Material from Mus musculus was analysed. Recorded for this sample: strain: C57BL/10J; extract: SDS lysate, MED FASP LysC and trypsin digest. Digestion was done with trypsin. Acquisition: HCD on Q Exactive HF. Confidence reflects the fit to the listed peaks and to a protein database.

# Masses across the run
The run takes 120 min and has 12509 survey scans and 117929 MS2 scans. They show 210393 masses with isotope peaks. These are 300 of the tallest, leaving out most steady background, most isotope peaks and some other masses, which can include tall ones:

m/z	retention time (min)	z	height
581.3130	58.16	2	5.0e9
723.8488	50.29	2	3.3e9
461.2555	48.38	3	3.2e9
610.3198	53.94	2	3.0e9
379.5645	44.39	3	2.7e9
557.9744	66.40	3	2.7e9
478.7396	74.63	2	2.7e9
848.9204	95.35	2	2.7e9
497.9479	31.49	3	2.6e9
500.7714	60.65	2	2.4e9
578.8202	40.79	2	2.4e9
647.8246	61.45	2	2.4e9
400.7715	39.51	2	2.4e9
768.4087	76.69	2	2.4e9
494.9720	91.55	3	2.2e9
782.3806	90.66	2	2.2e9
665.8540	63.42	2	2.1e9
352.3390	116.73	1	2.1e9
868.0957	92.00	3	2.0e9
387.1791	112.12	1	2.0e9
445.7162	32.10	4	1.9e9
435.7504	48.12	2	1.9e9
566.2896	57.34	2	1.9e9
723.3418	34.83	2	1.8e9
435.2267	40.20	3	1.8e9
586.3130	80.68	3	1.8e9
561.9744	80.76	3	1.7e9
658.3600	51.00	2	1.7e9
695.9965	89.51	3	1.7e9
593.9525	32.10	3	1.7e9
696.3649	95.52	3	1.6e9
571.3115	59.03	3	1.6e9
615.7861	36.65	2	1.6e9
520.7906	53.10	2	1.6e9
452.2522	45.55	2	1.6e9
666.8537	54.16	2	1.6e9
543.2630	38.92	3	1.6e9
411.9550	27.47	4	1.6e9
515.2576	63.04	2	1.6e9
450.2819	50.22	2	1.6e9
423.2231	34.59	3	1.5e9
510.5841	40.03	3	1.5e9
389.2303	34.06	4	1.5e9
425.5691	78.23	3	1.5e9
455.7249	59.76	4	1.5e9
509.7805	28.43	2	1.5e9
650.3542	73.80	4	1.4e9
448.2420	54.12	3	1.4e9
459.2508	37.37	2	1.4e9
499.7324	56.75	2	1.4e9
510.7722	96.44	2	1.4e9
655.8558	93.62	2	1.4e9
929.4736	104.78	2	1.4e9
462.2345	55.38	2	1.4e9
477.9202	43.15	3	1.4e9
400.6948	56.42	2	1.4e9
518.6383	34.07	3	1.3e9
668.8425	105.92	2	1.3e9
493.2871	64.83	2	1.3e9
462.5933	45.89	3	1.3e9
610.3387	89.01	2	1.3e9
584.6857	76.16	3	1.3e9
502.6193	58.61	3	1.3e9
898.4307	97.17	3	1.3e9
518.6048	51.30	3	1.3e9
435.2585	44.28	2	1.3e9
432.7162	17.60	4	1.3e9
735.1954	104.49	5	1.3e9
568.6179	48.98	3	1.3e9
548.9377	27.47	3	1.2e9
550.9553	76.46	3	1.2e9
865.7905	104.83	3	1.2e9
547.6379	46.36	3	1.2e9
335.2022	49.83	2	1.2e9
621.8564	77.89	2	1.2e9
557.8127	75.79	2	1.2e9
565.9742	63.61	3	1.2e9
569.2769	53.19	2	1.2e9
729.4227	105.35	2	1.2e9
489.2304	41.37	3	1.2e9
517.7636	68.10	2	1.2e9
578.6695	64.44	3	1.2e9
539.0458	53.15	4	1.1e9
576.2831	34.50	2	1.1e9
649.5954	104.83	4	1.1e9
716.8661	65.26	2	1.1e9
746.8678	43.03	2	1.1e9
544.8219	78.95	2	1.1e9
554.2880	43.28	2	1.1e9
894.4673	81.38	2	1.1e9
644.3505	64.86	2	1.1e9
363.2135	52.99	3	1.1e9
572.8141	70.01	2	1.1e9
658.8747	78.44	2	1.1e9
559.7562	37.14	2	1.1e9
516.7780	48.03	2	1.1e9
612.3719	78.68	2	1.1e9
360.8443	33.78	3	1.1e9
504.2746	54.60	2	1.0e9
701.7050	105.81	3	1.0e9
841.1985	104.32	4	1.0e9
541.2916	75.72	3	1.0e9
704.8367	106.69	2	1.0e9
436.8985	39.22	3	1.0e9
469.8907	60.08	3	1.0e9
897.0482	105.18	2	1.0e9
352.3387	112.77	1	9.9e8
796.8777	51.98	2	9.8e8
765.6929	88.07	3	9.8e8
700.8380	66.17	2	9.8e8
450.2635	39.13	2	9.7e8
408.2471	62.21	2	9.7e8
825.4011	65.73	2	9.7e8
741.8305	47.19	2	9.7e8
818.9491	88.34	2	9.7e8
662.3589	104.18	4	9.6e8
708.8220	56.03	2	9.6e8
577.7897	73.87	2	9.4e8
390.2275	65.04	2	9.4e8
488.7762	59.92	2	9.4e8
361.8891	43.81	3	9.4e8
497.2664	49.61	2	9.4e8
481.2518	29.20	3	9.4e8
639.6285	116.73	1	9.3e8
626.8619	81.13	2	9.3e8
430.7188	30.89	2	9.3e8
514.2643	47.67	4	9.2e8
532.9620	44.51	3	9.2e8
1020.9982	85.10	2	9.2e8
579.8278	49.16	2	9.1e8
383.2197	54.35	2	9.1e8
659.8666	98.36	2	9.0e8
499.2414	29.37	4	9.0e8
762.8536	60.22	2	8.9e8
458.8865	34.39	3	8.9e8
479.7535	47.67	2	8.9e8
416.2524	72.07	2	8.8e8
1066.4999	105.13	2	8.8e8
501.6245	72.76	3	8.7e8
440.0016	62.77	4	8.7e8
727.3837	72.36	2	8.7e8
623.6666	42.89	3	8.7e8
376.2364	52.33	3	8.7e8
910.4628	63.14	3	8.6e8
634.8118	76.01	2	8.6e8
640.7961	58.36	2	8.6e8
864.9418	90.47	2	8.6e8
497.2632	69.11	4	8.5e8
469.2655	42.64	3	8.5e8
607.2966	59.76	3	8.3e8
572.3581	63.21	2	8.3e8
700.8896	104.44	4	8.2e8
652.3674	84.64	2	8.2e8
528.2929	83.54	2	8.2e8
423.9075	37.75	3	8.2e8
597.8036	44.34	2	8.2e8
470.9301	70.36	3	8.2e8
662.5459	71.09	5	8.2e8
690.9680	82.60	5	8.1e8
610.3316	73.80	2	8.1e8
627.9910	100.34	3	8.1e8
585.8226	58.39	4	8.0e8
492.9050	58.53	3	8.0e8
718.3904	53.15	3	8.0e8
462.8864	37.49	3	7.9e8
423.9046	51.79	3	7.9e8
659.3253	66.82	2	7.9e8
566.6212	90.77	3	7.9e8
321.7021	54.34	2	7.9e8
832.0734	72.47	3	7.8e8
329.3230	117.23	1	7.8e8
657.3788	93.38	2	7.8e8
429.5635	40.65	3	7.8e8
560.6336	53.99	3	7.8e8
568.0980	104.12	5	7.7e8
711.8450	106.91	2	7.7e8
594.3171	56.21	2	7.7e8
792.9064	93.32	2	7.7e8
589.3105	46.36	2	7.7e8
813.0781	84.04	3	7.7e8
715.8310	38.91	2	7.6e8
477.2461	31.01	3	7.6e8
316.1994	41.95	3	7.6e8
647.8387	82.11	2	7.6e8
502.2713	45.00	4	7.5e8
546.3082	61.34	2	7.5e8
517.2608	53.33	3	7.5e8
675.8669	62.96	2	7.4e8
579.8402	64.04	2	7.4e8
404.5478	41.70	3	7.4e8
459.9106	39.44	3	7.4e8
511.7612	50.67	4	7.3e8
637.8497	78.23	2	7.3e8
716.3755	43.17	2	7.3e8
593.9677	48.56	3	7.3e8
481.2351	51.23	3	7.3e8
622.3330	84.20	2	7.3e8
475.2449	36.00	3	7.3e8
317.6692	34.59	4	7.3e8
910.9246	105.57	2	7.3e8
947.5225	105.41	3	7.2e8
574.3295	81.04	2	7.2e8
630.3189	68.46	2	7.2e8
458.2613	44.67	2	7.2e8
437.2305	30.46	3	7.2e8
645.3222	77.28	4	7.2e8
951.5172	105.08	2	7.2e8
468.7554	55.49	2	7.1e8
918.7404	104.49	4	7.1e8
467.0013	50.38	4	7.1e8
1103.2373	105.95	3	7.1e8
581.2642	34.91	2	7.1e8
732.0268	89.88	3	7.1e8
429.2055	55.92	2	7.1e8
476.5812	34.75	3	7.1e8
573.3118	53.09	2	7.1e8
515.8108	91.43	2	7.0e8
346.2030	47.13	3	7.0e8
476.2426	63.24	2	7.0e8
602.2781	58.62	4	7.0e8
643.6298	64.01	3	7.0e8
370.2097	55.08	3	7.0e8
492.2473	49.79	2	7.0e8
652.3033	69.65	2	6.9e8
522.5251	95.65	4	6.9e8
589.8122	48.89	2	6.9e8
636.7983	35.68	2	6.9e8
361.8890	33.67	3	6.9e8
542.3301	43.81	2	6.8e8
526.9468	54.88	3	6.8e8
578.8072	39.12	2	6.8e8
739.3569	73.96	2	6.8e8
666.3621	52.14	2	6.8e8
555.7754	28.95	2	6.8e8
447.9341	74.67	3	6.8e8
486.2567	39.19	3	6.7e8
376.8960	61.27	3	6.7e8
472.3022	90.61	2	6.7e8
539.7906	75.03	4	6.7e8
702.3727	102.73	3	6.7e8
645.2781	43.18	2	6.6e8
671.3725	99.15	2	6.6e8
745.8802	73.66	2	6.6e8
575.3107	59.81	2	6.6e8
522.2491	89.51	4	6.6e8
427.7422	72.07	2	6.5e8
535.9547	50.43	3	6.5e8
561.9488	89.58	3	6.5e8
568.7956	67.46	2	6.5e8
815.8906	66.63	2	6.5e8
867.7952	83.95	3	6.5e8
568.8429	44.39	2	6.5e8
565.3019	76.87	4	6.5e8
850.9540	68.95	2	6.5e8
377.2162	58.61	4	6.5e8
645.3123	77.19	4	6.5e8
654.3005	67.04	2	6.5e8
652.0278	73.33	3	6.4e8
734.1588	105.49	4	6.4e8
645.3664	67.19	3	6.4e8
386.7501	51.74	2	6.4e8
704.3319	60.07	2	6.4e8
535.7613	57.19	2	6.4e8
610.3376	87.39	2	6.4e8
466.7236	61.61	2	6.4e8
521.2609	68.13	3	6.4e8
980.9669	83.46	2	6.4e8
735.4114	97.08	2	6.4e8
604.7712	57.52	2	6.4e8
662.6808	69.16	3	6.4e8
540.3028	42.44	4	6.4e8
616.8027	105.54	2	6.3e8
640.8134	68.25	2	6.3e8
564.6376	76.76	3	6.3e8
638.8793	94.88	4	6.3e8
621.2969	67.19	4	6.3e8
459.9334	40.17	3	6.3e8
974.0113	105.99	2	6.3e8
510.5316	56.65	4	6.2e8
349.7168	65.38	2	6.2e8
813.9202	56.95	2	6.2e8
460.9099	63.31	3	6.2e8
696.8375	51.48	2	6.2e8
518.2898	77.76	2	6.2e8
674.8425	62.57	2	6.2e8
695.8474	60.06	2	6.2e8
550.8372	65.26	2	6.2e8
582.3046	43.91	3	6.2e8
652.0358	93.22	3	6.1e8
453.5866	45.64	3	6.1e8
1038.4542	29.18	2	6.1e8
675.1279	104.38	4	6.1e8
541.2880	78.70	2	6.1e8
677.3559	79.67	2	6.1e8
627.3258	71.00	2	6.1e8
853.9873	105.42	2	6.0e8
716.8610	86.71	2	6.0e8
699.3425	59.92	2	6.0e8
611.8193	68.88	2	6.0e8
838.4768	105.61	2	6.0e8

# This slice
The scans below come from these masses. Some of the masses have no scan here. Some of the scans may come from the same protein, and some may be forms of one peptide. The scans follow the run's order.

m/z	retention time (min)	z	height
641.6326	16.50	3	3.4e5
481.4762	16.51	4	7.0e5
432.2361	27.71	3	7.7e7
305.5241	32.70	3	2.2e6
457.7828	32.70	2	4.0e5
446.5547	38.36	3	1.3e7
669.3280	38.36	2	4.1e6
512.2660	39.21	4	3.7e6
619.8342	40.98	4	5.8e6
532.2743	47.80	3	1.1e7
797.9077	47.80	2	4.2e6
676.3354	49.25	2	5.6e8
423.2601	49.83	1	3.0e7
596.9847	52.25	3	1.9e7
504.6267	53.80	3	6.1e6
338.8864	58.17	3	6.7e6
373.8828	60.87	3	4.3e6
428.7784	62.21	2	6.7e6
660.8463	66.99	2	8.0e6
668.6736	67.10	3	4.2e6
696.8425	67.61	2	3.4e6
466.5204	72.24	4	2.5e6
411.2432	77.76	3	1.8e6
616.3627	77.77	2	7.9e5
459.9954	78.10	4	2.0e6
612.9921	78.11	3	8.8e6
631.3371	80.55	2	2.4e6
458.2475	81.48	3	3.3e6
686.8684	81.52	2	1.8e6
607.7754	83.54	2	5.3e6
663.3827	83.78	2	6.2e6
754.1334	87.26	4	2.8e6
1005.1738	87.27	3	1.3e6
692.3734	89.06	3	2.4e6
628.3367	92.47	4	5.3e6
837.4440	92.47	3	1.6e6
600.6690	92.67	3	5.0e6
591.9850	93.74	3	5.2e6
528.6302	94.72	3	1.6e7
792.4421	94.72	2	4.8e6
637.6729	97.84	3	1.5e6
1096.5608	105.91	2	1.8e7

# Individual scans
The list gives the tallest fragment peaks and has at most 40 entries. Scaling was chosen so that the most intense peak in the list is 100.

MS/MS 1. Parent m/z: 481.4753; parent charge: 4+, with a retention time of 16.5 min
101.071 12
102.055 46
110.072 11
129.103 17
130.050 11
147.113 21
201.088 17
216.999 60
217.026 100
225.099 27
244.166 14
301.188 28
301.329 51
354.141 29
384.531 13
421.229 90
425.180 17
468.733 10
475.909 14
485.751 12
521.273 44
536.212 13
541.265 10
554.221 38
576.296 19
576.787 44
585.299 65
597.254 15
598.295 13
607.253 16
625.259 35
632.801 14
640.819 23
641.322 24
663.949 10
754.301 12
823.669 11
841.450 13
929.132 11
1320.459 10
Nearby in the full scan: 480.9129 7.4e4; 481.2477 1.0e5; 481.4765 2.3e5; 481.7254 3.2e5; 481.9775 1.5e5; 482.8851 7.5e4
Leading candidate: SHEAEAEQAEPRSAEGPK
Posterior probability: 0.99
From: Protein MANBAL (Manbal, Q9D8X0)
Assignments: {"101.07": "imm(Q)", "102.06": "imm(E)", "110.07": "imm(H)", "129.10": "y1-H2O", "147.11": "y1", "201.09": "EA internal", "225.10": "b2", "244.17": "y2", "301.19": "y3", "354.14": "b3", "421.23": "y8++", "425.18": "b4", "485.75": "y9++", "521.27": "y10++", "536.21": "b5-H2O", "554.22": "b5", "576.30": "y11-H2O++", "576.79": "y11-NH3++", "585.30": "y11++", "598.30": "PRSAEG internal", "607.25": "b6-H2O", "625.26": "b6", "640.82": "y12-H2O++", "641.32": "y12-H2O++ iso1", "754.30": "b7", "841.45": "y8"}

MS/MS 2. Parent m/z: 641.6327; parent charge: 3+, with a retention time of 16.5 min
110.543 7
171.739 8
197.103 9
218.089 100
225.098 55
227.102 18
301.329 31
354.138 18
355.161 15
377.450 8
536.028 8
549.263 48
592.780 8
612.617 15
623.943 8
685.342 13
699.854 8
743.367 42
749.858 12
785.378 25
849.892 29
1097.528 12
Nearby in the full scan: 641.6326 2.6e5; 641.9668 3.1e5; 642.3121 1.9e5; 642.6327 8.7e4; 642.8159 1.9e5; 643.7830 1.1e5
Leading candidate: SHEAEAEQAEPRSAEGPK
Posterior probability: 0.60
From: Protein MANBAL (Manbal, Q9D8X0), if the peptide is right
Assignments: {"197.10": "a2", "225.10": "b2", "354.14": "b3", "355.16": "AEGP internal", "612.62": "y17+++", "685.34": "y13++", "749.86": "y14++", "785.38": "y15++", "849.89": "y16++"}

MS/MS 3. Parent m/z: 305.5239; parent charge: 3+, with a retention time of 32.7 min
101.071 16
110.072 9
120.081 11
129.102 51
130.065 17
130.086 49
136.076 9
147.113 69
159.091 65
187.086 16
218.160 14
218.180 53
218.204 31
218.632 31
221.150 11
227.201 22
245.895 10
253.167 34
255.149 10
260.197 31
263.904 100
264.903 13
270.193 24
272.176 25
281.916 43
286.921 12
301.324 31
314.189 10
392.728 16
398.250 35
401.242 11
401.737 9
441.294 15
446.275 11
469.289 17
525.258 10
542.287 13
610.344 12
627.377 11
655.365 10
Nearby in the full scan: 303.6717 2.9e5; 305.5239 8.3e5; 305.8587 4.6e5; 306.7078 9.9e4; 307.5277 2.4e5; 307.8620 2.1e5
Leading candidate: LRQAWIK
Posterior probability: 0.99
From: Arf-GAP with coiled-coil, ANK repeat and PH domain-containing protein 2 (Acap2, Q6ZQK5)
Assignments: {"101.07": "imm(Q)", "129.10": "y1-H2O", "130.09": "y1-NH3", "147.11": "y1", "159.09": "imm(W)", "253.17": "b2-NH3", "260.20": "y2", "270.19": "b2", "392.73": "y6-NH3++", "398.25": "b3", "401.24": "y6++", "441.29": "a4", "446.28": "y3", "469.29": "b4", "542.29": "RQAW internal", "627.38": "a5", "655.37": "b5"}

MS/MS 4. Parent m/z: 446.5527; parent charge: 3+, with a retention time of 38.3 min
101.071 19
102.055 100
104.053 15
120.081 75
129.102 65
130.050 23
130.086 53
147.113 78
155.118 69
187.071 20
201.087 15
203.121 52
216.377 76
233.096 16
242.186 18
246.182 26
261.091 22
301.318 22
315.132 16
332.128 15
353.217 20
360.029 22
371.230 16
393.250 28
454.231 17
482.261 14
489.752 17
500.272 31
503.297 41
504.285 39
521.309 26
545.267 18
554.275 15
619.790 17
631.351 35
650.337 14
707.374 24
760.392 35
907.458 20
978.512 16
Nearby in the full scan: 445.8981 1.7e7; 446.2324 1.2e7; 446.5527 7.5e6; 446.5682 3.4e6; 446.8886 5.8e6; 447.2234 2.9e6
Leading candidate: VMEAFEQAERK
Posterior probability: 0.90
From: 2-oxoisovalerate dehydrogenase subunit alpha (Bckdha, Q3U3J1)
Assignments: {"101.07": "imm(Q)", "102.06": "imm(E)", "104.05": "imm(M)", "120.08": "imm(F)", "129.10": "y1-H2O", "130.09": "y1-NH3", "147.11": "y1", "201.09": "EA internal", "203.12": "a2", "233.10": "ME-CO internal", "261.09": "ME internal", "332.13": "MEA internal", "454.23": "y7++", "489.75": "y8++", "503.30": "y4", "545.27": "y9-H2O++", "554.28": "y9++", "619.79": "y10++", "631.35": "y5", "760.39": "y6", "907.46": "y7", "978.51": "y8"}
Likely co-fragmented peptide: KLEEEGEQFVK (3+), giving b2 242.19, y2 246.18, b3 371.23, y3 393.25, b4 500.27, y4 521.31, y6 707.37

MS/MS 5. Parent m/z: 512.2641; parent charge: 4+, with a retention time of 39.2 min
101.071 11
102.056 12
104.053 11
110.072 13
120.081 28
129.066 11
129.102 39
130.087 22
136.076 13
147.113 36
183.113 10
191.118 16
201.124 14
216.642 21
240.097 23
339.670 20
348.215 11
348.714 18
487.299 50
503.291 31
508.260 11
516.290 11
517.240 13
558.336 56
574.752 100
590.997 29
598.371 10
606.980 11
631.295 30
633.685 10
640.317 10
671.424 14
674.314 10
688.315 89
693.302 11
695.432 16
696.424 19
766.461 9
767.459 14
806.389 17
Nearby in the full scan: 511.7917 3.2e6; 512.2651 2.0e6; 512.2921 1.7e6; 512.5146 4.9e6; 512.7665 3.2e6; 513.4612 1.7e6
Leading candidate: SRYRDPEEDLNLASRPK
Posterior probability: 0.99
From: G-protein coupled receptor-associated sorting protein 2 (Gprasp2, Q8BUY8)
Assignments: {"102.06": "imm(E)", "129.10": "y1-H2O", "130.09": "y1-NH3", "136.08": "imm(Y)", "147.11": "y1", "339.67": "b5++", "487.30": "y4", "517.24": "b8++", "558.34": "y5", "574.75": "b9++", "631.30": "b10++", "671.42": "y6", "688.32": "b11++", "767.46": "y7-H2O"}

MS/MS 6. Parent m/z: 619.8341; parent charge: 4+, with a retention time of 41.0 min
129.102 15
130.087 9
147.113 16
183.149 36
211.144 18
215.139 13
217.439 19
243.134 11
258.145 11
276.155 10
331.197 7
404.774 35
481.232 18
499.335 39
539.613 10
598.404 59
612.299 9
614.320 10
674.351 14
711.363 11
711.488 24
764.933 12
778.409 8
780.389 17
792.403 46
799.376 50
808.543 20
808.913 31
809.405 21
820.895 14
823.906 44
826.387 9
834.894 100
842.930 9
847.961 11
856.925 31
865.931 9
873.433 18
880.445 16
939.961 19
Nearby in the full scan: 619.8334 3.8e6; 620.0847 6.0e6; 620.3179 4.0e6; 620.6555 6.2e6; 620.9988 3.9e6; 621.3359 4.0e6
Leading candidate: KPQEEVAGGAERESEAPLVVRPK
Posterior probability: 0.90
From: G-protein coupled receptor-associated sorting protein 2 (Gprasp2, Q8BUY8)
Assignments: {"129.10": "y1-H2O", "130.09": "y1-NH3", "147.11": "y1", "183.15": "PL-CO internal", "211.14": "PL internal", "404.77": "y7++", "499.34": "y4", "598.40": "y5", "612.30": "b5", "711.36": "b6", "711.49": "y6", "799.38": "b15++", "808.54": "y7", "826.39": "b16-NH3++", "834.89": "b16++", "847.96": "y16++", "939.96": "b18++"}

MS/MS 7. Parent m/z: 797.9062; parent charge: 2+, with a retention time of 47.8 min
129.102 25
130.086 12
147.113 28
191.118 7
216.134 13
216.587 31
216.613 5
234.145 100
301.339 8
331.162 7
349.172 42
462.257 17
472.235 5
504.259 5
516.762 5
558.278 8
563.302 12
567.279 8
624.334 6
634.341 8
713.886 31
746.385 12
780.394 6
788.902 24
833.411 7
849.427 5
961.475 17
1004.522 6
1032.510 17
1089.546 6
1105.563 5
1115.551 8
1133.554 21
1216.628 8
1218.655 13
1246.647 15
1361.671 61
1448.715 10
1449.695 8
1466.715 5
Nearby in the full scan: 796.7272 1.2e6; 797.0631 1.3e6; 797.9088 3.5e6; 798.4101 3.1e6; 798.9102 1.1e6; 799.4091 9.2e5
Leading candidate: AFERELSQATIDSK
Posterior probability: 0.99
From: Phospholipase A-2-activating protein (Plaa, P27612)
Assignments: {"129.10": "y1-H2O", "130.09": "y1-NH3", "147.11": "y1", "191.12": "a2", "216.13": "y2-H2O", "234.15": "y2", "331.16": "y3-H2O", "349.17": "y3", "462.26": "y4", "472.24": "b8-H2O++", "504.26": "b4", "516.76": "b9++", "558.28": "b10-H2O++", "563.30": "y5", "567.28": "b10++", "624.33": "y11++", "634.34": "y6", "746.39": "b6", "788.90": "precursor-H2O++", "833.41": "b7", "849.43": "y8", "961.48": "b8", "1004.52": "a9", "1032.51": "b9", "1105.56": "a10", "1115.55": "b10-H2O", "1133.55": "b10", "1218.66": "a11", "1246.65": "b11", "1361.67": "b12", "1448.72": "b13"}

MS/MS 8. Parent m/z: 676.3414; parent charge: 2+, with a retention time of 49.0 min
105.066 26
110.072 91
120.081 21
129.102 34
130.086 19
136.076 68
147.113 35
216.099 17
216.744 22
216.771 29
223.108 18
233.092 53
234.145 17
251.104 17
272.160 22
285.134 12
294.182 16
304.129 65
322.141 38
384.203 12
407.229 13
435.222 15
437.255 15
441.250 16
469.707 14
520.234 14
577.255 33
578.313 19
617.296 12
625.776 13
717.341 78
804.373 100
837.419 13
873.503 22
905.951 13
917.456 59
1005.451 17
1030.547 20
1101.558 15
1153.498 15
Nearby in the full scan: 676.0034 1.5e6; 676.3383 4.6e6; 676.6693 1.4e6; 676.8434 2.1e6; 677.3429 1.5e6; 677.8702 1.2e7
Leading candidate: YSALLSPSEQEK
Posterior probability: 0.99
From: Arf-GAP with coiled-coil, ANK repeat and PH domain-containing protein 2 (Acap2, Q6ZQK5)
Assignments: {"129.10": "y1-H2O", "130.09": "y1-NH3", "136.08": "imm(Y)", "147.11": "y1", "223.11": "a2", "233.09": "b2-H2O", "251.10": "b2", "272.16": "SAL internal", "304.13": "b3-H2O", "322.14": "b3", "407.23": "a4", "435.22": "b4", "717.34": "y6", "804.37": "y7", "917.46": "y8", "1030.55": "y9", "1101.56": "y10"}

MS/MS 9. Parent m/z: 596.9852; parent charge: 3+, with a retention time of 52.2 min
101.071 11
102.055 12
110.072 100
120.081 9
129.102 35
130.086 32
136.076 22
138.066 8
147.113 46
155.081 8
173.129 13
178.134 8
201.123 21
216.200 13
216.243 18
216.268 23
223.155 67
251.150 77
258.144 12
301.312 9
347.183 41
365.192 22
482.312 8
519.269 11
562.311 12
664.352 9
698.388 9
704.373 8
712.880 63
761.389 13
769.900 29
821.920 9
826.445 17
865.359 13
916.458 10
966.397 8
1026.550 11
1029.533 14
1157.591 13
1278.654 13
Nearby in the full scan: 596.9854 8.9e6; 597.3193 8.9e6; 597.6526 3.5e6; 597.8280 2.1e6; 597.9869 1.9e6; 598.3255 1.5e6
Leading candidate: HLNPGLQLYRASYEK
Posterior probability: 0.99
From: Arf-GAP with coiled-coil, ANK repeat and PH domain-containing protein 2 (Acap2, Q6ZQK5)
Assignments: {"101.07": "imm(Q)", "102.06": "imm(E)", "110.07": "imm(H)", "129.10": "y1-H2O", "130.09": "y1-NH3", "136.08": "imm(Y)", "147.11": "y1", "155.08": "PG internal", "223.16": "a2", "251.15": "b2", "258.14": "y2-H2O", "347.18": "b3-H2O", "365.19": "b3", "519.27": "b5", "664.35": "y11++", "704.37": "y12-NH3++", "712.88": "y12++", "761.39": "y13-NH3++", "769.90": "y13++", "821.92": "b14++", "826.45": "y14++", "916.46": "y7", "1029.53": "y8", "1157.59": "y9"}

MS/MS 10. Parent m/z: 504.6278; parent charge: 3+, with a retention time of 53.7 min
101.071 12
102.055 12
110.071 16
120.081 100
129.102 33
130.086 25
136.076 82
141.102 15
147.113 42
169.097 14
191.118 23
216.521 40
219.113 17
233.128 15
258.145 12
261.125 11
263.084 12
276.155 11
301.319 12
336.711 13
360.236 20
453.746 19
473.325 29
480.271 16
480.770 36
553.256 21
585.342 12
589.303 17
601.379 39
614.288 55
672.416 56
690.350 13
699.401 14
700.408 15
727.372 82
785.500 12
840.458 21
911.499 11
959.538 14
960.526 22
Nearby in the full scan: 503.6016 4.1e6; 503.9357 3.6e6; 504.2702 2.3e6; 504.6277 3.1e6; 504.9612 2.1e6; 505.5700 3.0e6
Leading candidate: QRAEELLAQLGRK
Posterior probability: 0.99
From: Myosin-14 (Myh14, Q6URW6)
Assignments: {"101.07": "a1", "102.06": "imm(E)", "129.10": "y1-H2O", "130.09": "y1-NH3", "147.11": "y1", "336.71": "y6++", "360.24": "y3", "473.33": "y4", "601.38": "y5", "614.29": "b5", "672.42": "y6", "727.37": "b6", "785.50": "y7", "840.46": "b7", "911.50": "b8"}

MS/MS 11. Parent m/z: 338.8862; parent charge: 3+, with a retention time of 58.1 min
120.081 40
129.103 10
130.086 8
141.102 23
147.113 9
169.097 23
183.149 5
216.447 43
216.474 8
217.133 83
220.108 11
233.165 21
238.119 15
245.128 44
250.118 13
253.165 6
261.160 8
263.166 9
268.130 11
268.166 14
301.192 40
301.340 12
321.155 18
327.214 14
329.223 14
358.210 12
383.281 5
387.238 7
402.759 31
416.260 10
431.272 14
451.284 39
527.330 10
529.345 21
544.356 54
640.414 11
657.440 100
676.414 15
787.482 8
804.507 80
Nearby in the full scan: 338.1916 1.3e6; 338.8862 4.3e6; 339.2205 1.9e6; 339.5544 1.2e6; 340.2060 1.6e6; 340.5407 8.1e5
Leading candidate: IPFLIRQK
Posterior probability: 0.99
From: Netrin receptor UNC5A (Unc5a, Q8K1S4)
Assignments: {"120.08": "imm(F)", "129.10": "y1-H2O", "130.09": "y1-NH3", "147.11": "y1", "183.15": "a2", "217.13": "PF-CO internal", "233.17": "FL-CO internal", "245.13": "PF internal", "261.16": "FL internal", "301.19": "y7+++", "329.22": "y5++", "358.21": "b3", "402.76": "y6++", "431.27": "y3", "451.28": "y7++", "527.33": "y4-NH3", "544.36": "y4", "640.41": "y5-NH3", "657.44": "y5", "787.48": "y6-NH3", "804.51": "y6"}

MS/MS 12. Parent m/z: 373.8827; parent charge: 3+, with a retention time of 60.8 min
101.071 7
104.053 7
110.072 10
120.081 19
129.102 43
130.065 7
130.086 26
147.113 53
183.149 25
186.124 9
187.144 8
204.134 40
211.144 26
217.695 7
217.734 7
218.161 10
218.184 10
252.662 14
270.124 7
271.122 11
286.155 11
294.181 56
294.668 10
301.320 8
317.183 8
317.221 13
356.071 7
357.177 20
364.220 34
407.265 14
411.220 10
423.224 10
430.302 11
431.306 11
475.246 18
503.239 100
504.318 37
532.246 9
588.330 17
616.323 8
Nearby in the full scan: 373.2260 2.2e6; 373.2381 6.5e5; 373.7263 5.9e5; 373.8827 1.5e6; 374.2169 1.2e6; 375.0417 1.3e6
Leading candidate: MRTNLPIFK
Posterior probability: 0.99
From: Sorting nexin-12 (Snx12, O70493)
Assignments: {"104.05": "imm(M)", "120.08": "imm(F)", "129.10": "y1-H2O", "130.09": "y1-NH3", "147.11": "y1", "183.15": "LP-CO internal", "204.13": "y3++", "211.14": "LP internal", "252.66": "y4++", "271.12": "b2-NH3", "294.18": "y2", "407.27": "y3", "475.25": "a4", "503.24": "b4", "504.32": "y4", "588.33": "a5", "616.32": "b5"}

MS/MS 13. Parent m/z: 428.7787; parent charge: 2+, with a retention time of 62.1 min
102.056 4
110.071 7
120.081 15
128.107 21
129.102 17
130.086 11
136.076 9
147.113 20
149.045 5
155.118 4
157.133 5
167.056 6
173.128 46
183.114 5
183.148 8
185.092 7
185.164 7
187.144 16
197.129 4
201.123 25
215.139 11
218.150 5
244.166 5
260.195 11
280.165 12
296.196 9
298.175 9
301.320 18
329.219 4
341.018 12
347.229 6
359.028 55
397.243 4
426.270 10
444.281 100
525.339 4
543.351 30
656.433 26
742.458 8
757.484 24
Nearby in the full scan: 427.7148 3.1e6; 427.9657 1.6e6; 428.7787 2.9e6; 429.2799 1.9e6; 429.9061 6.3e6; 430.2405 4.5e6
Leading candidate: VTIVPSIK
Posterior probability: 0.99
From: SID1 transmembrane family member 1 (Sidt1, Q6AXF6)
Assignments: {"129.10": "y1-H2O", "130.09": "y1-NH3", "147.11": "y1", "173.13": "a2", "183.11": "b2-H2O", "185.09": "PS internal", "187.14": "TI-CO internal", "197.13": "VP internal", "201.12": "b2", "215.14": "TI internal", "260.20": "y2", "280.17": "PSI-H2O internal", "296.20": "b3-H2O", "298.18": "PSI internal", "329.22": "y3-H2O", "347.23": "y3", "397.24": "IVPS internal", "426.27": "y4-H2O", "444.28": "y4", "525.34": "y5-H2O", "543.35": "y5", "656.43": "y6", "757.48": "y7"}

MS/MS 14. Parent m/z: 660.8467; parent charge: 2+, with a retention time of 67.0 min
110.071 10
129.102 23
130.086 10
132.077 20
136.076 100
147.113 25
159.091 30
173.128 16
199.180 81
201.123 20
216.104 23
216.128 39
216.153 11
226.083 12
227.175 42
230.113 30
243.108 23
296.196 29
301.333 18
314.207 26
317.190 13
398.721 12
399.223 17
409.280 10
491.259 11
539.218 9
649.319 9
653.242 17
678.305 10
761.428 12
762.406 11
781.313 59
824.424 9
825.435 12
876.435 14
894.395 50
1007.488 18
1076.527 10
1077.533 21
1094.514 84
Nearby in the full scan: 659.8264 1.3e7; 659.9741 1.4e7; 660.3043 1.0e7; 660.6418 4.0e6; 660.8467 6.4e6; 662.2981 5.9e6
Leading candidate: ILSLICNNSSEK
Posterior probability: 0.99
From: Phospholipase A-2-activating protein (Plaa, P27612)
Assignments: {"129.10": "y1-H2O", "130.09": "y1-NH3", "147.11": "y1", "173.13": "LS-CO internal", "199.18": "a2", "201.12": "LS internal", "227.18": "b2", "296.20": "b3-H2O", "314.21": "b3", "409.28": "b4-H2O", "678.31": "y6", "781.31": "y7", "894.40": "y8", "1007.49": "y9", "1094.51": "y10"}

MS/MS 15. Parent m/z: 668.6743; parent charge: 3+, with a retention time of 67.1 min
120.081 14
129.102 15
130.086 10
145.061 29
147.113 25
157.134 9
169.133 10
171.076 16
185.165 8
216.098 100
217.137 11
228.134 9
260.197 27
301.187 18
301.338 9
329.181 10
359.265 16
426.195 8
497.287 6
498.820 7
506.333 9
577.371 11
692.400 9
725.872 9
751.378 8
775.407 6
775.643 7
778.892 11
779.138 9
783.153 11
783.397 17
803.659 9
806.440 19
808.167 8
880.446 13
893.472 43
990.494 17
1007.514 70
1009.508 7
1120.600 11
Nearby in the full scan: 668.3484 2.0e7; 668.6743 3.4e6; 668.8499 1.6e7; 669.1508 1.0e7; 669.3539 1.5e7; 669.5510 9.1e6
Leading candidate: LMMSQRESLMSHAIELK
Posterior probability: 0.60
From: Phospholipase A-2-activating protein (Plaa, P27612), if the peptide is right
Assignments: {"129.10": "y1-H2O", "130.09": "y1-NH3", "147.11": "y1", "217.14": "a2", "260.20": "y2", "692.40": "y6-H2O", "880.45": "y15++"}

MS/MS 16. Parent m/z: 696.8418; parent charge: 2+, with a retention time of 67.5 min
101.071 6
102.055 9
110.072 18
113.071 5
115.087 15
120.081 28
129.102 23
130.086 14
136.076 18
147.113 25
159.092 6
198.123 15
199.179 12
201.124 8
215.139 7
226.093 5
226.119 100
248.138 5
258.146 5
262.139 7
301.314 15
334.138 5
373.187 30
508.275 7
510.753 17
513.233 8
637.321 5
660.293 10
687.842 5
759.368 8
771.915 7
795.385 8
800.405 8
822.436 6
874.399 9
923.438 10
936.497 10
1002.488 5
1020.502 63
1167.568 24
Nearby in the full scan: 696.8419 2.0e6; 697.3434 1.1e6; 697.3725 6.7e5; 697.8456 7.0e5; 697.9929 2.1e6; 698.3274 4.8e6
Leading candidate: PQFPGASAEFVDK
Posterior probability: 0.99
From: 2-oxoisovalerate dehydrogenase subunit alpha (Bckdha, Q3U3J1)
Assignments: {"101.07": "imm(Q)", "102.06": "imm(E)", "120.08": "imm(F)", "129.10": "y1-H2O", "130.09": "y1-NH3", "147.11": "y1", "198.12": "a2", "226.12": "b2", "262.14": "y2", "373.19": "b3", "508.28": "y4", "510.75": "y10++", "513.23": "PGASAE internal", "637.32": "y5", "687.84": "precursor-H2O++", "795.39": "y7", "923.44": "y9", "1002.49": "y10-H2O", "1020.50": "y10", "1167.57": "y11"}

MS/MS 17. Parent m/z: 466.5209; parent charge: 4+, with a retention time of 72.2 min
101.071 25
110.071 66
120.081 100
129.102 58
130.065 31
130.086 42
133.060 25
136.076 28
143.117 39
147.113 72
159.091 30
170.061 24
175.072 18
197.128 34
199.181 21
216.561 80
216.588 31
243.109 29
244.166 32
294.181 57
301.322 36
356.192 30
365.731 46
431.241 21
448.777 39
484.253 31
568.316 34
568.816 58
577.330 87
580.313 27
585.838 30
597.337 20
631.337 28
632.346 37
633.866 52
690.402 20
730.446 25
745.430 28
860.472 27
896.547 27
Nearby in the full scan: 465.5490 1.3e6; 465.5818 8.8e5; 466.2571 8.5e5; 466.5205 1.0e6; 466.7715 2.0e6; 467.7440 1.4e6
Leading candidate: QLGGQLIQEPRVLHFK
Posterior probability: 0.99
From: Netrin receptor UNC5A (Unc5a, Q8K1S4)
Assignments: {"101.07": "a1", "110.07": "imm(H)", "120.08": "imm(F)", "129.10": "y1-H2O", "130.09": "y1-NH3", "147.11": "y1", "243.11": "GGQ internal", "294.18": "y2", "356.19": "b4", "431.24": "y3", "448.78": "y7++", "484.25": "b5", "568.32": "y9-H2O++", "568.82": "y9-NH3++", "577.33": "y9++", "580.31": "b6-NH3", "597.34": "b6", "633.87": "y10++", "690.40": "y11++", "745.43": "y12-H2O++", "896.55": "y7"}

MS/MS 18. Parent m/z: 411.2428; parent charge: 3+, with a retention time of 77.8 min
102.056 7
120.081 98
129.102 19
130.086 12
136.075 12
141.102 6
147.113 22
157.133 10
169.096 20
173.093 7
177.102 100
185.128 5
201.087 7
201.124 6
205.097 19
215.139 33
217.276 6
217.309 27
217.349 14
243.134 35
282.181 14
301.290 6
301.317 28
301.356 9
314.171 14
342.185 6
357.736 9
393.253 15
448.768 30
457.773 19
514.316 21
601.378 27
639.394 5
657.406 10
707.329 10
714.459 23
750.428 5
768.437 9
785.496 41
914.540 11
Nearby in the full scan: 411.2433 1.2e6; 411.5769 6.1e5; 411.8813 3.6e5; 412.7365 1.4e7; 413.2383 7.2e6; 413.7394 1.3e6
Leading candidate: GFLEALGRLQK
Posterior probability: 0.99
From: Cytosolic 5'-nucleotidase 1A (Nt5c1a, A3KFX0)
Assignments: {"102.06": "imm(E)", "120.08": "imm(F)", "129.10": "y1-H2O", "130.09": "y1-NH3", "147.11": "y1", "157.13": "AL-CO internal", "173.09": "EA-CO internal", "177.10": "a2", "185.13": "AL internal", "201.09": "EA internal", "205.10": "b2", "215.14": "LE-CO internal", "243.13": "LE internal", "314.17": "LEA internal", "357.74": "y6++", "393.25": "y7++", "448.77": "y8-H2O++", "457.77": "y8++", "514.32": "y9++", "601.38": "y5", "714.46": "y6", "785.50": "y7", "914.54": "y8"}

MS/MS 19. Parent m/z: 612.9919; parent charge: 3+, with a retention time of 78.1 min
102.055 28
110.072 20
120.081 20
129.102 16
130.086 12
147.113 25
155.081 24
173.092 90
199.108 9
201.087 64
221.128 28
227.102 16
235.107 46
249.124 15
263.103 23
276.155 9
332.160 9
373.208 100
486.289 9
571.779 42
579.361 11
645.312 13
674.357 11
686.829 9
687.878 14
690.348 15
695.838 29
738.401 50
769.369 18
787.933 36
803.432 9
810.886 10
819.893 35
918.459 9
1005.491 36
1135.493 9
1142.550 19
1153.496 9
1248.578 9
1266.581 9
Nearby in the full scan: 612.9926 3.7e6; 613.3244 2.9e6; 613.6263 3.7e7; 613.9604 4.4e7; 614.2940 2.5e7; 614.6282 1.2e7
Leading candidate: DFVTTAEDRSLRIWK
Posterior probability: 0.90
From: Phospholipase A-2-activating protein (Plaa, P27612)
Assignments: {"102.06": "imm(E)", "120.08": "imm(F)", "129.10": "y1-H2O", "130.09": "y1-NH3", "147.11": "y1", "235.11": "a2", "263.10": "b2", "373.21": "VTTA internal", "687.88": "y11++", "738.40": "y12++", "787.93": "y13++"}

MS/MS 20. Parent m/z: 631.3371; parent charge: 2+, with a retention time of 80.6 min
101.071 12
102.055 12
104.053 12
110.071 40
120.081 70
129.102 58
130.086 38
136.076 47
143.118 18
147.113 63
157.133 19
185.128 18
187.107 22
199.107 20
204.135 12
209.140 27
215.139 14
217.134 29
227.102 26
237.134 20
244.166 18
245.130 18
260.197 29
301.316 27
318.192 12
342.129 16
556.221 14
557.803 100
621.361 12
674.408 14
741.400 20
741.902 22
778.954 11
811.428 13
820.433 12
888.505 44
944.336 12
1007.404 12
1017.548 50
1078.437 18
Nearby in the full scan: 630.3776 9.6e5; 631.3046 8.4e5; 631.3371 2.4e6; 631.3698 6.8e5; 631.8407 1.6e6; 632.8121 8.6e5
Leading candidate: FPEDVDSVIIK
Posterior probability: 0.99
From: SID1 transmembrane family member 1 (Sidt1, Q6AXF6)
Assignments: {"102.06": "imm(E)", "120.08": "imm(F)", "129.10": "y1-H2O", "130.09": "y1-NH3", "147.11": "y1", "187.11": "SV internal", "199.11": "PE-CO internal", "217.13": "a2", "227.10": "PE internal", "245.13": "b2", "260.20": "y2", "342.13": "PED internal", "557.80": "y10++", "674.41": "y6", "888.51": "y8", "1017.55": "y9"}

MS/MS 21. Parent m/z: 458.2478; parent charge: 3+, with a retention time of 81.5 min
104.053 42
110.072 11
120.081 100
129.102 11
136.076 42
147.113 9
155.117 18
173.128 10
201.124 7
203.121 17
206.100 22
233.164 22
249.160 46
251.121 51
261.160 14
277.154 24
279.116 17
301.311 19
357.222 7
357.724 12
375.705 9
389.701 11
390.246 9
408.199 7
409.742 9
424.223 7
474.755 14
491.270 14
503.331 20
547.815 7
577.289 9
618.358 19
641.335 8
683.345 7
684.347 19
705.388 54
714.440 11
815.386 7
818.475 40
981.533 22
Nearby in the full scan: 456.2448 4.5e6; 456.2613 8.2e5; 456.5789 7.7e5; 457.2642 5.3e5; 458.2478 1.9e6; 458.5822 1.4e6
Leading candidate: MFLYLSDLSRK
Posterior probability: 0.99
From: SID1 transmembrane family member 1 (Sidt1, Q6AXF6)
Assignments: {"104.05": "imm(M)", "120.08": "imm(F)", "129.10": "y1-H2O", "136.08": "imm(Y)", "147.11": "y1", "173.13": "LS-CO internal", "201.12": "LS internal", "233.16": "FL-CO internal", "249.16": "LY-CO internal", "251.12": "a2", "261.16": "FL internal", "277.15": "LY internal", "279.12": "b2", "357.22": "LSR internal", "390.25": "y3", "409.74": "y7++", "424.22": "FLY internal", "491.27": "y8++", "503.33": "y4", "547.82": "y9++", "618.36": "y5", "705.39": "y6", "818.48": "y7", "981.53": "y8"}

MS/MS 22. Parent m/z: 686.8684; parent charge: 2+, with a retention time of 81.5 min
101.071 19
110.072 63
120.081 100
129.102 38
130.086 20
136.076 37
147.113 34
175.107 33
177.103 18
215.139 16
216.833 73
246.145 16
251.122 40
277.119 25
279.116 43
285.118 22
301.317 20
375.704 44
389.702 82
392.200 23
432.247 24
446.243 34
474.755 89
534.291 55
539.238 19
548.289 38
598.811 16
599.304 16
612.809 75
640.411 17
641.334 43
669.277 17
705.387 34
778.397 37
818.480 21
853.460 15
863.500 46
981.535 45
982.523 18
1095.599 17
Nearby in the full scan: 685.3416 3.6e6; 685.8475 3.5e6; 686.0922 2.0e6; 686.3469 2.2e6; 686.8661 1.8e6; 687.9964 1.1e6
Same neutral mass as scan 21, at another charge and at about the same time. Shared peaks include that scan's b2, y1, y6, y7 and y8.
Leading candidate: MFLYLSDLSRK
Posterior probability: 0.99
From: SID1 transmembrane family member 1 (Sidt1, Q6AXF6)
Assignments: {"120.08": "imm(F)", "129.10": "y1-H2O", "130.09": "y1-NH3", "136.08": "imm(Y)", "147.11": "y1", "251.12": "a2", "279.12": "b2", "392.20": "b3", "705.39": "y6", "818.48": "y7", "981.54": "y8"}

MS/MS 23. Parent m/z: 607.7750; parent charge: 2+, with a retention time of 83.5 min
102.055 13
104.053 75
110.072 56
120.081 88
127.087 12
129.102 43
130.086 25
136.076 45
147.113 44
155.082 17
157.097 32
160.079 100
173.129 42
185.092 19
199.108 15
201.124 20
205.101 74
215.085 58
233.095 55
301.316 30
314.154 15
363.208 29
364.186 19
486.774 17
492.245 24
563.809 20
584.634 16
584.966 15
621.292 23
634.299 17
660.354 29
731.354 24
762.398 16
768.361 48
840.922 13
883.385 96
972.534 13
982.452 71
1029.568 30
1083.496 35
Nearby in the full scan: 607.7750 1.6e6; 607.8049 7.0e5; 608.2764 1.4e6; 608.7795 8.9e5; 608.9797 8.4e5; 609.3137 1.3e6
Leading candidate: MTVDFEECLK
Posterior probability: 0.99
From: Arf-GAP with coiled-coil, ANK repeat and PH domain-containing protein 2 (Acap2, Q6ZQK5)
Assignments: {"102.06": "imm(E)", "104.05": "imm(M)", "120.08": "imm(F)", "129.10": "y1-H2O", "130.09": "y1-NH3", "147.11": "y1", "173.13": "TV-CO internal", "201.12": "TV internal", "205.10": "a2", "215.09": "b2-H2O", "233.10": "b2", "314.15": "b3-H2O", "363.21": "y3", "492.25": "y4", "621.29": "y5", "768.36": "y6", "883.39": "y7", "982.45": "y8", "1083.50": "y9"}

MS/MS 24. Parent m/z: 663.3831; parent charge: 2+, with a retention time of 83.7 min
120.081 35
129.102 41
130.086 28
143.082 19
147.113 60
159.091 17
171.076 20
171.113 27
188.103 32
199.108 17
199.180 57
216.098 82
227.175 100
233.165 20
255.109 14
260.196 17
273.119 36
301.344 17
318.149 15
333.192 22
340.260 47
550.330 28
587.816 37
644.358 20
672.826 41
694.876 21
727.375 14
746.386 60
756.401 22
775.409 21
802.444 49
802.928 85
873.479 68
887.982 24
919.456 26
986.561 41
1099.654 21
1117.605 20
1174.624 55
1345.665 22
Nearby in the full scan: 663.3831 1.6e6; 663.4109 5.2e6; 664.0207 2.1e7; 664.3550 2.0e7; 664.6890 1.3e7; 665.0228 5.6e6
Leading candidate: PTAQQLQILWK
Posterior probability: 0.40
Alternative assignments: VPGRVDGQTRLK, probability 0.05
From: Phospholipase A-2-activating protein (Plaa, P27612), if the peptide is right
Assignments for the first candidate: {"129.10": "y1-H2O", "130.09": "y1-NH3", "147.11": "y1", "159.09": "imm(W)", "171.11": "a2", "199.11": "b2", "333.19": "y2"}

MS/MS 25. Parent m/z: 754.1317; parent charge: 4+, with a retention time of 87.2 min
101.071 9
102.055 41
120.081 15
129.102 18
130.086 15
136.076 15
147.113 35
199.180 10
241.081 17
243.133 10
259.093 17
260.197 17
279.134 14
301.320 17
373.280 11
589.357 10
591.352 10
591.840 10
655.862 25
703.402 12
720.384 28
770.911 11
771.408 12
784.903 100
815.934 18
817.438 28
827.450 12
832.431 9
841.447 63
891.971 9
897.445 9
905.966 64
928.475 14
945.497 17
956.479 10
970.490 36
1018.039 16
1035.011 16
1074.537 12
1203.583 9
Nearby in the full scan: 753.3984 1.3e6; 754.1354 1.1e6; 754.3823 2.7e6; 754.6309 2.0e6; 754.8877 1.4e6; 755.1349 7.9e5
Leading candidate: RQLEGRLSQLEEELEEEQNNSELLK
Posterior probability: 0.99
From: Myosin-14 (Myh14, Q6URW6)
Assignments: {"101.07": "imm(Q)", "102.06": "imm(E)", "129.10": "y1-H2O", "130.09": "y1-NH3", "147.11": "y1", "241.08": "EE-H2O internal", "243.13": "LE internal", "259.09": "EE internal", "260.20": "y2", "373.28": "y3", "589.36": "y5", "655.86": "b11++", "703.40": "y6", "720.38": "b12++", "784.90": "b13++", "817.44": "y7", "832.43": "b14-H2O++", "841.45": "b14++", "897.45": "b15-NH3++", "905.97": "b15++", "928.48": "y8-NH3", "945.50": "y8", "956.48": "b24+++", "970.49": "b16++", "1035.01": "b17++", "1074.54": "y9", "1203.58": "y10"}

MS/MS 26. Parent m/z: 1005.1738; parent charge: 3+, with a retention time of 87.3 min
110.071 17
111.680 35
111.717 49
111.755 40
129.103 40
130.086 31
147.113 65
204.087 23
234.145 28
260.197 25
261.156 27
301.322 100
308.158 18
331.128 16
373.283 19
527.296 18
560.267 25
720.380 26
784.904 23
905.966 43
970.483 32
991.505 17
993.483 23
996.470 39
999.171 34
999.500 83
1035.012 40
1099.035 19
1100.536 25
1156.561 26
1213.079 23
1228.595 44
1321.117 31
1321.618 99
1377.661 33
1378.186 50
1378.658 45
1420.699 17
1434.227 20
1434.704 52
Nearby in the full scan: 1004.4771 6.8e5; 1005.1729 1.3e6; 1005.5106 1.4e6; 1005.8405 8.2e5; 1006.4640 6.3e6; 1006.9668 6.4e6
The same neutral mass as scan 25, at another charge and at about the same time. Recurring here: that scan's b12++, b13++, b15++, b16++, b17++, y1, y2 and y3.
Leading candidate: RQLEGRLSQLEEELEEEQNNSELLK
Posterior probability: 0.90
From: Myosin-14 (Myh14, Q6URW6)
Assignments: {"129.10": "y1-H2O", "130.09": "y1-NH3", "147.11": "y1", "260.20": "y2", "373.28": "y3", "527.30": "b4", "720.38": "b12++", "784.90": "b13++", "905.97": "b15++", "970.48": "b16++", "999.17": "precursor-H2O+++", "999.50": "precursor-NH3+++", "1035.01": "b17++", "1099.04": "b18++", "1213.08": "b20++", "1321.12": "b22++", "1377.66": "b23++", "1420.70": "y24-NH3++", "1434.23": "b24++"}

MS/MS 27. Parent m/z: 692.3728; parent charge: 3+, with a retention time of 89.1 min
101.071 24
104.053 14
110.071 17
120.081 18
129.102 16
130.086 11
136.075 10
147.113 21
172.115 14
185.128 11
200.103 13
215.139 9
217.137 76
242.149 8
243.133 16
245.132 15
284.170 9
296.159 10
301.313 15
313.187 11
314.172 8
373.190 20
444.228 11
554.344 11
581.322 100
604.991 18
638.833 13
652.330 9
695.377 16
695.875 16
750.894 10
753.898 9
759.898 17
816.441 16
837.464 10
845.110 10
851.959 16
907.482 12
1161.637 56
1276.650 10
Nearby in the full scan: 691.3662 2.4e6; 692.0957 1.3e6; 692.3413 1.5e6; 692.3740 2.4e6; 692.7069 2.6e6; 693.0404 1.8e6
Leading candidate: MIQALELDPNLYRVGQSK
Posterior probability: 0.99
From: Myosin-14 (Myh14, Q6URW6)
Assignments: {"101.07": "imm(Q)", "104.05": "imm(M)", "129.10": "y1-H2O", "130.09": "y1-NH3", "136.08": "imm(Y)", "147.11": "y1", "185.13": "AL internal", "200.10": "QA internal", "215.14": "LE-CO internal", "217.14": "a2", "242.15": "IQ internal", "243.13": "LE internal", "245.13": "b2", "296.16": "ALE-H2O internal", "313.19": "IQA internal", "314.17": "ALE internal", "373.19": "b3", "444.23": "b4", "581.32": "y10++", "638.83": "y11++", "695.38": "y12++", "695.88": "y12++ iso1", "750.89": "y13-H2O++", "759.90": "y13++", "816.44": "y14++", "837.46": "y7", "851.96": "y15++", "907.48": "y16-NH3++", "1161.64": "y10"}

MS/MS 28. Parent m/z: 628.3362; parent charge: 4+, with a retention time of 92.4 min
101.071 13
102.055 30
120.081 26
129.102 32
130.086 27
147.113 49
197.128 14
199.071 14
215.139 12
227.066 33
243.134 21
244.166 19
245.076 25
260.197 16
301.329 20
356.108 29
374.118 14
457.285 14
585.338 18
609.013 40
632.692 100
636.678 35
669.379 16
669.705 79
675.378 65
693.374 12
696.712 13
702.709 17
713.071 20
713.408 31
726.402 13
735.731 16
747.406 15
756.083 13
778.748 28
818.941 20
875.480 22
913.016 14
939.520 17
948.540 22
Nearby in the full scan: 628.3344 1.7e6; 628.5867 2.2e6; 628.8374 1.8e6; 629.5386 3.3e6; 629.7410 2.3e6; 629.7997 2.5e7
Leading candidate: EDELQAALLRAEEEGGARAQLLK
Posterior probability: 0.90
From: Myosin-14 (Myh14, Q6URW6)
Assignments: {"101.07": "imm(Q)", "102.06": "a1", "129.10": "y1-H2O", "130.09": "y1-NH3", "147.11": "y1", "215.14": "EL-CO internal", "227.07": "b2-H2O", "243.13": "EL internal", "245.08": "b2", "260.20": "y2", "356.11": "b3-H2O", "374.12": "b3", "457.29": "y9++", "585.34": "y16+++", "609.01": "y17+++", "632.69": "y18+++", "675.38": "y19+++", "713.07": "y20+++", "713.41": "y20+++ iso1", "756.08": "y21+++", "913.02": "y17++", "948.54": "y18++"}

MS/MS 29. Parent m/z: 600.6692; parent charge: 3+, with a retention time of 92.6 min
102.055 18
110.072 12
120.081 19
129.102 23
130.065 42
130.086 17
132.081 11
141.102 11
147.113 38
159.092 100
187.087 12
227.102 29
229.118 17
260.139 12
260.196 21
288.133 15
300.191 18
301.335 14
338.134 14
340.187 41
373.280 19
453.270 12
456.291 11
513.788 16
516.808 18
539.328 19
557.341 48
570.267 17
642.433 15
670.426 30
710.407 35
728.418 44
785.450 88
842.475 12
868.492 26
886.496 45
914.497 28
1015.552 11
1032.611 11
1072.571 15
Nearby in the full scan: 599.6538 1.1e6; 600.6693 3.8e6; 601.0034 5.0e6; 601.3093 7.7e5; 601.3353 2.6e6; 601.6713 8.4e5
Leading candidate: VRSLTLDTWEPELLK
Posterior probability: 0.99
From: Arf-GAP with coiled-coil, ANK repeat and PH domain-containing protein 2 (Acap2, Q6ZQK5)
Assignments: {"102.06": "imm(E)", "120.08": "b2-NH3++", "129.10": "y1-H2O", "130.09": "y1-NH3", "147.11": "y1", "159.09": "imm(W)", "227.10": "EP internal", "229.12": "LD internal", "260.14": "TW-CO internal", "260.20": "y2", "288.13": "TW internal", "300.19": "y5++", "340.19": "PEL internal", "373.28": "y3", "453.27": "PELL internal", "456.29": "b4", "539.33": "b5-H2O", "557.34": "b5", "642.43": "a6", "670.43": "b6", "710.41": "y6-H2O", "728.42": "y6", "785.45": "b7", "868.49": "b8-H2O", "886.50": "b8", "914.50": "y7", "1015.55": "y8", "1072.57": "b9"}

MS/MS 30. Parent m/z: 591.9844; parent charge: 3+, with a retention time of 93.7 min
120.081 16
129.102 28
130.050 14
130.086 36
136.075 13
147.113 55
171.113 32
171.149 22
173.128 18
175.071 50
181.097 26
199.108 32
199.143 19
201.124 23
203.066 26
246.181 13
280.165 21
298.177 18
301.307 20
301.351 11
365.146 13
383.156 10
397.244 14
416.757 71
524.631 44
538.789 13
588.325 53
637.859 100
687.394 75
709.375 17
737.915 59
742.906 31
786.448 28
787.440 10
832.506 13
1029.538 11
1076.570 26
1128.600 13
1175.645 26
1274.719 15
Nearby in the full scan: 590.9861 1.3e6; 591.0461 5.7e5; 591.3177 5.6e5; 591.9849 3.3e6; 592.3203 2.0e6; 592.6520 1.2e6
Leading candidate: DSPTVVVEDLRLCTVK
Posterior probability: 0.99
From: Arf-GAP with coiled-coil, ANK repeat and PH domain-containing protein 2 (Acap2, Q6ZQK5)
Assignments: {"129.10": "y1-H2O", "130.09": "y1-NH3", "147.11": "y1", "171.11": "PT-CO internal", "171.15": "VV-CO internal", "173.13": "TV-CO internal", "175.07": "a2", "181.10": "PT-H2O internal", "199.11": "PT internal", "199.14": "VV internal", "201.12": "TV internal", "203.07": "b2", "246.18": "y2", "280.17": "PTV-H2O internal", "298.18": "PTV internal", "383.16": "b4-H2O", "397.24": "PTVV internal", "416.76": "y7++", "524.63": "y14+++", "538.79": "y9++", "588.33": "y10++", "637.86": "y11++", "687.39": "y12++", "737.92": "y13++", "786.45": "y14++", "832.51": "y7", "1076.57": "y9", "1175.65": "y10", "1274.72": "y11"}

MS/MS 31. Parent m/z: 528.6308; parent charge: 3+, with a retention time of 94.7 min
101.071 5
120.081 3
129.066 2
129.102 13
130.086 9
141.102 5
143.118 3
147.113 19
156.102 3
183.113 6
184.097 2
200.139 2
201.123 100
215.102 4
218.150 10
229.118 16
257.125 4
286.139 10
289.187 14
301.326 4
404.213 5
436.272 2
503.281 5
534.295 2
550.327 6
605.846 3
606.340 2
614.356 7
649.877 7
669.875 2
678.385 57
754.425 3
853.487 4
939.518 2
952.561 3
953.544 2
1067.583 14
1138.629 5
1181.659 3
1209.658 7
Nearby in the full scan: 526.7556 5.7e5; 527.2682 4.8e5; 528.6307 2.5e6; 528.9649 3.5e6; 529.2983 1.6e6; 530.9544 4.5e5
Leading candidate: DLGAQLDRLVVDAAK
Posterior probability: 0.99
From: Arf-GAP with coiled-coil, ANK repeat and PH domain-containing protein 2 (Acap2, Q6ZQK5)
Assignments: {"101.07": "imm(Q)", "129.07": "GA internal", "129.10": "y1-H2O", "130.09": "y1-NH3", "147.11": "y1", "200.14": "y2-H2O", "201.12": "a2", "215.10": "VD internal", "218.15": "y2", "229.12": "b2", "257.13": "GAQ internal", "286.14": "b3", "289.19": "y3", "404.21": "y4", "436.27": "y8++", "503.28": "y5", "550.33": "y10++", "605.85": "y11-NH3++", "614.36": "y11++", "649.88": "y12++", "669.88": "y13-NH3++", "678.39": "y13++"}

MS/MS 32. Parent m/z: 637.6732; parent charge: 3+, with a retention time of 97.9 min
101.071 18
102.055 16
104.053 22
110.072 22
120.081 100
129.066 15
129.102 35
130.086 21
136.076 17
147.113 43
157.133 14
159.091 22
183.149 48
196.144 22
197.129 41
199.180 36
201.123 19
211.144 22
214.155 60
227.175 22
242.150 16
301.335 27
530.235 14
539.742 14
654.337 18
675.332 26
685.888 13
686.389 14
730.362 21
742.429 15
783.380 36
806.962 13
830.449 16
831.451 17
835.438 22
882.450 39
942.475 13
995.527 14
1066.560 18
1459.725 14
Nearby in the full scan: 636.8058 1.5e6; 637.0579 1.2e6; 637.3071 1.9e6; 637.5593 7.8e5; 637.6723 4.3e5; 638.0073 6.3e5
Leading candidate: QLPIYTEAIVEMYRGK
Posterior probability: 0.99
From: Myosin-14 (Myh14, Q6URW6)
Assignments: {"101.07": "a1", "102.06": "imm(E)", "104.05": "imm(M)", "129.10": "y1-H2O", "130.09": "y1-NH3", "136.08": "imm(Y)", "147.11": "y1", "214.16": "a2", "242.15": "b2", "654.34": "y5", "675.33": "PIYTEA internal", "730.36": "y12++", "783.38": "y6", "835.44": "y14++", "882.45": "y7", "995.53": "y8", "1066.56": "y9", "1459.73": "y12"}

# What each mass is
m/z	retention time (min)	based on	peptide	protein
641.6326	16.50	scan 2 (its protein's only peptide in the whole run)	SHEAEAEQAEPRSAEGPK (uncertain)	Manbal, if the peptide is right (rests on one peptide)
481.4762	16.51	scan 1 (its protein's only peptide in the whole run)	SHEAEAEQAEPRSAEGPK	Manbal (rests on one peptide)
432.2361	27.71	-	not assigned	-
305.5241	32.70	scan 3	LRQAWIK	Acap2
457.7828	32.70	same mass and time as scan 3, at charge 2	LRQAWIK	Acap2
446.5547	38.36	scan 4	VMEAFEQAERK	Bckdha
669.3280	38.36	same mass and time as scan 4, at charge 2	VMEAFEQAERK	Bckdha
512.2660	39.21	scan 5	SRYRDPEEDLNLASRPK	Gprasp2
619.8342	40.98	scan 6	KPQEEVAGGAERESEAPLVVRPK	Gprasp2
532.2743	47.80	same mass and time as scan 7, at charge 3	AFERELSQATIDSK	Plaa
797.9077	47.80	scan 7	AFERELSQATIDSK	Plaa
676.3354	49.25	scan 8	YSALLSPSEQEK	Acap2
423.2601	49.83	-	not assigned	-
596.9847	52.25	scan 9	HLNPGLQLYRASYEK	Acap2
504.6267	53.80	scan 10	QRAEELLAQLGRK	Myh14
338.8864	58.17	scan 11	IPFLIRQK	Unc5a
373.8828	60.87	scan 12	MRTNLPIFK	Snx12
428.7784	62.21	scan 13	VTIVPSIK	Sidt1
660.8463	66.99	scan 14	ILSLICNNSSEK	Plaa
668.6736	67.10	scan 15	LMMSQRESLMSHAIELK (uncertain)	Plaa, if the peptide is right
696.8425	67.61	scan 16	PQFPGASAEFVDK	Bckdha
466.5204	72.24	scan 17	QLGGQLIQEPRVLHFK	Unc5a
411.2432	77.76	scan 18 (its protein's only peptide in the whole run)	GFLEALGRLQK	Nt5c1a (rests on one peptide)
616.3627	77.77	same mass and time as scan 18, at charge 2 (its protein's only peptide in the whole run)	GFLEALGRLQK	Nt5c1a (rests on one peptide)
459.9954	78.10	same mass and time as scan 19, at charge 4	DFVTTAEDRSLRIWK	Plaa
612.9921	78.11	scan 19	DFVTTAEDRSLRIWK	Plaa
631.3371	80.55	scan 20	FPEDVDSVIIK	Sidt1
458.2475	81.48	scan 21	MFLYLSDLSRK	Sidt1
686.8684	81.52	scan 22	MFLYLSDLSRK	Sidt1
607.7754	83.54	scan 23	MTVDFEECLK	Acap2
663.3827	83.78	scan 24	PTAQQLQILWK (only a guess)	Plaa, if the peptide is right
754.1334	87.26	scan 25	RQLEGRLSQLEEELEEEQNNSELLK	Myh14
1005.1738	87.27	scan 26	RQLEGRLSQLEEELEEEQNNSELLK	Myh14
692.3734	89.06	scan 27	MIQALELDPNLYRVGQSK	Myh14
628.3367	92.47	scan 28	EDELQAALLRAEEEGGARAQLLK	Myh14
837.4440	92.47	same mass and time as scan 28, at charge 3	EDELQAALLRAEEEGGARAQLLK	Myh14
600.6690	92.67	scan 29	VRSLTLDTWEPELLK	Acap2
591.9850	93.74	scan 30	DSPTVVVEDLRLCTVK	Acap2
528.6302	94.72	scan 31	DLGAQLDRLVVDAAK	Acap2
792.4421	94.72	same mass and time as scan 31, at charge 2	DLGAQLDRLVVDAAK	Acap2
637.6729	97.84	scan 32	QLPIYTEAIVEMYRGK	Myh14
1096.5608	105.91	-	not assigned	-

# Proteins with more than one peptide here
- Scans 3, 8, 9, 23, 29, 30 and 31: 7 peptides of Arf-GAP with coiled-coil, ANK repeat and PH domain-containing protein 2 (Acap2, Q6ZQK5). These scans cover residues 3-12, 219-233, 304-319, 348-354, 451-465, 516-527 and 595-609 of its 770 residues.
- Scans 4 and 16: 2 peptides of 2-oxoisovalerate dehydrogenase subunit alpha (Bckdha, Q3U3J1). These scans cover residues 53-65 and 391-401 of its 446 residues.
- Scans 5 and 6: 2 peptides of G-protein coupled receptor-associated sorting protein 2 (Gprasp2, Q8BUY8). These scans cover residues 17-39 and 464-480 of its 826 residues.
- Scans 7, 14 and 19: 3 peptides of Phospholipase A-2-activating protein (Plaa, P27612). These scans cover residues 245-259, 312-325 and 579-590 of its 794 residues. Scans 15 and 24 may belong here too.
- Scans 10, 25, 26, 27, 28 and 32: 5 peptides of Myosin-14 (Myh14, Q6URW6). These scans cover residues 146-161, 771-788, 1097-1132 and 1753-1777 of its 2000 residues.
- Scans 11 and 17: 2 peptides of Netrin receptor UNC5A (Unc5a, Q8K1S4). These scans cover residues 687-702 and 811-818 of its 898 residues.
- Scans 13, 20, 21 and 22: 3 peptides of SID1 transmembrane family member 1 (Sidt1, Q6AXF6). These scans cover residues 193-203, 295-302 and 422-432 of its 827 residues.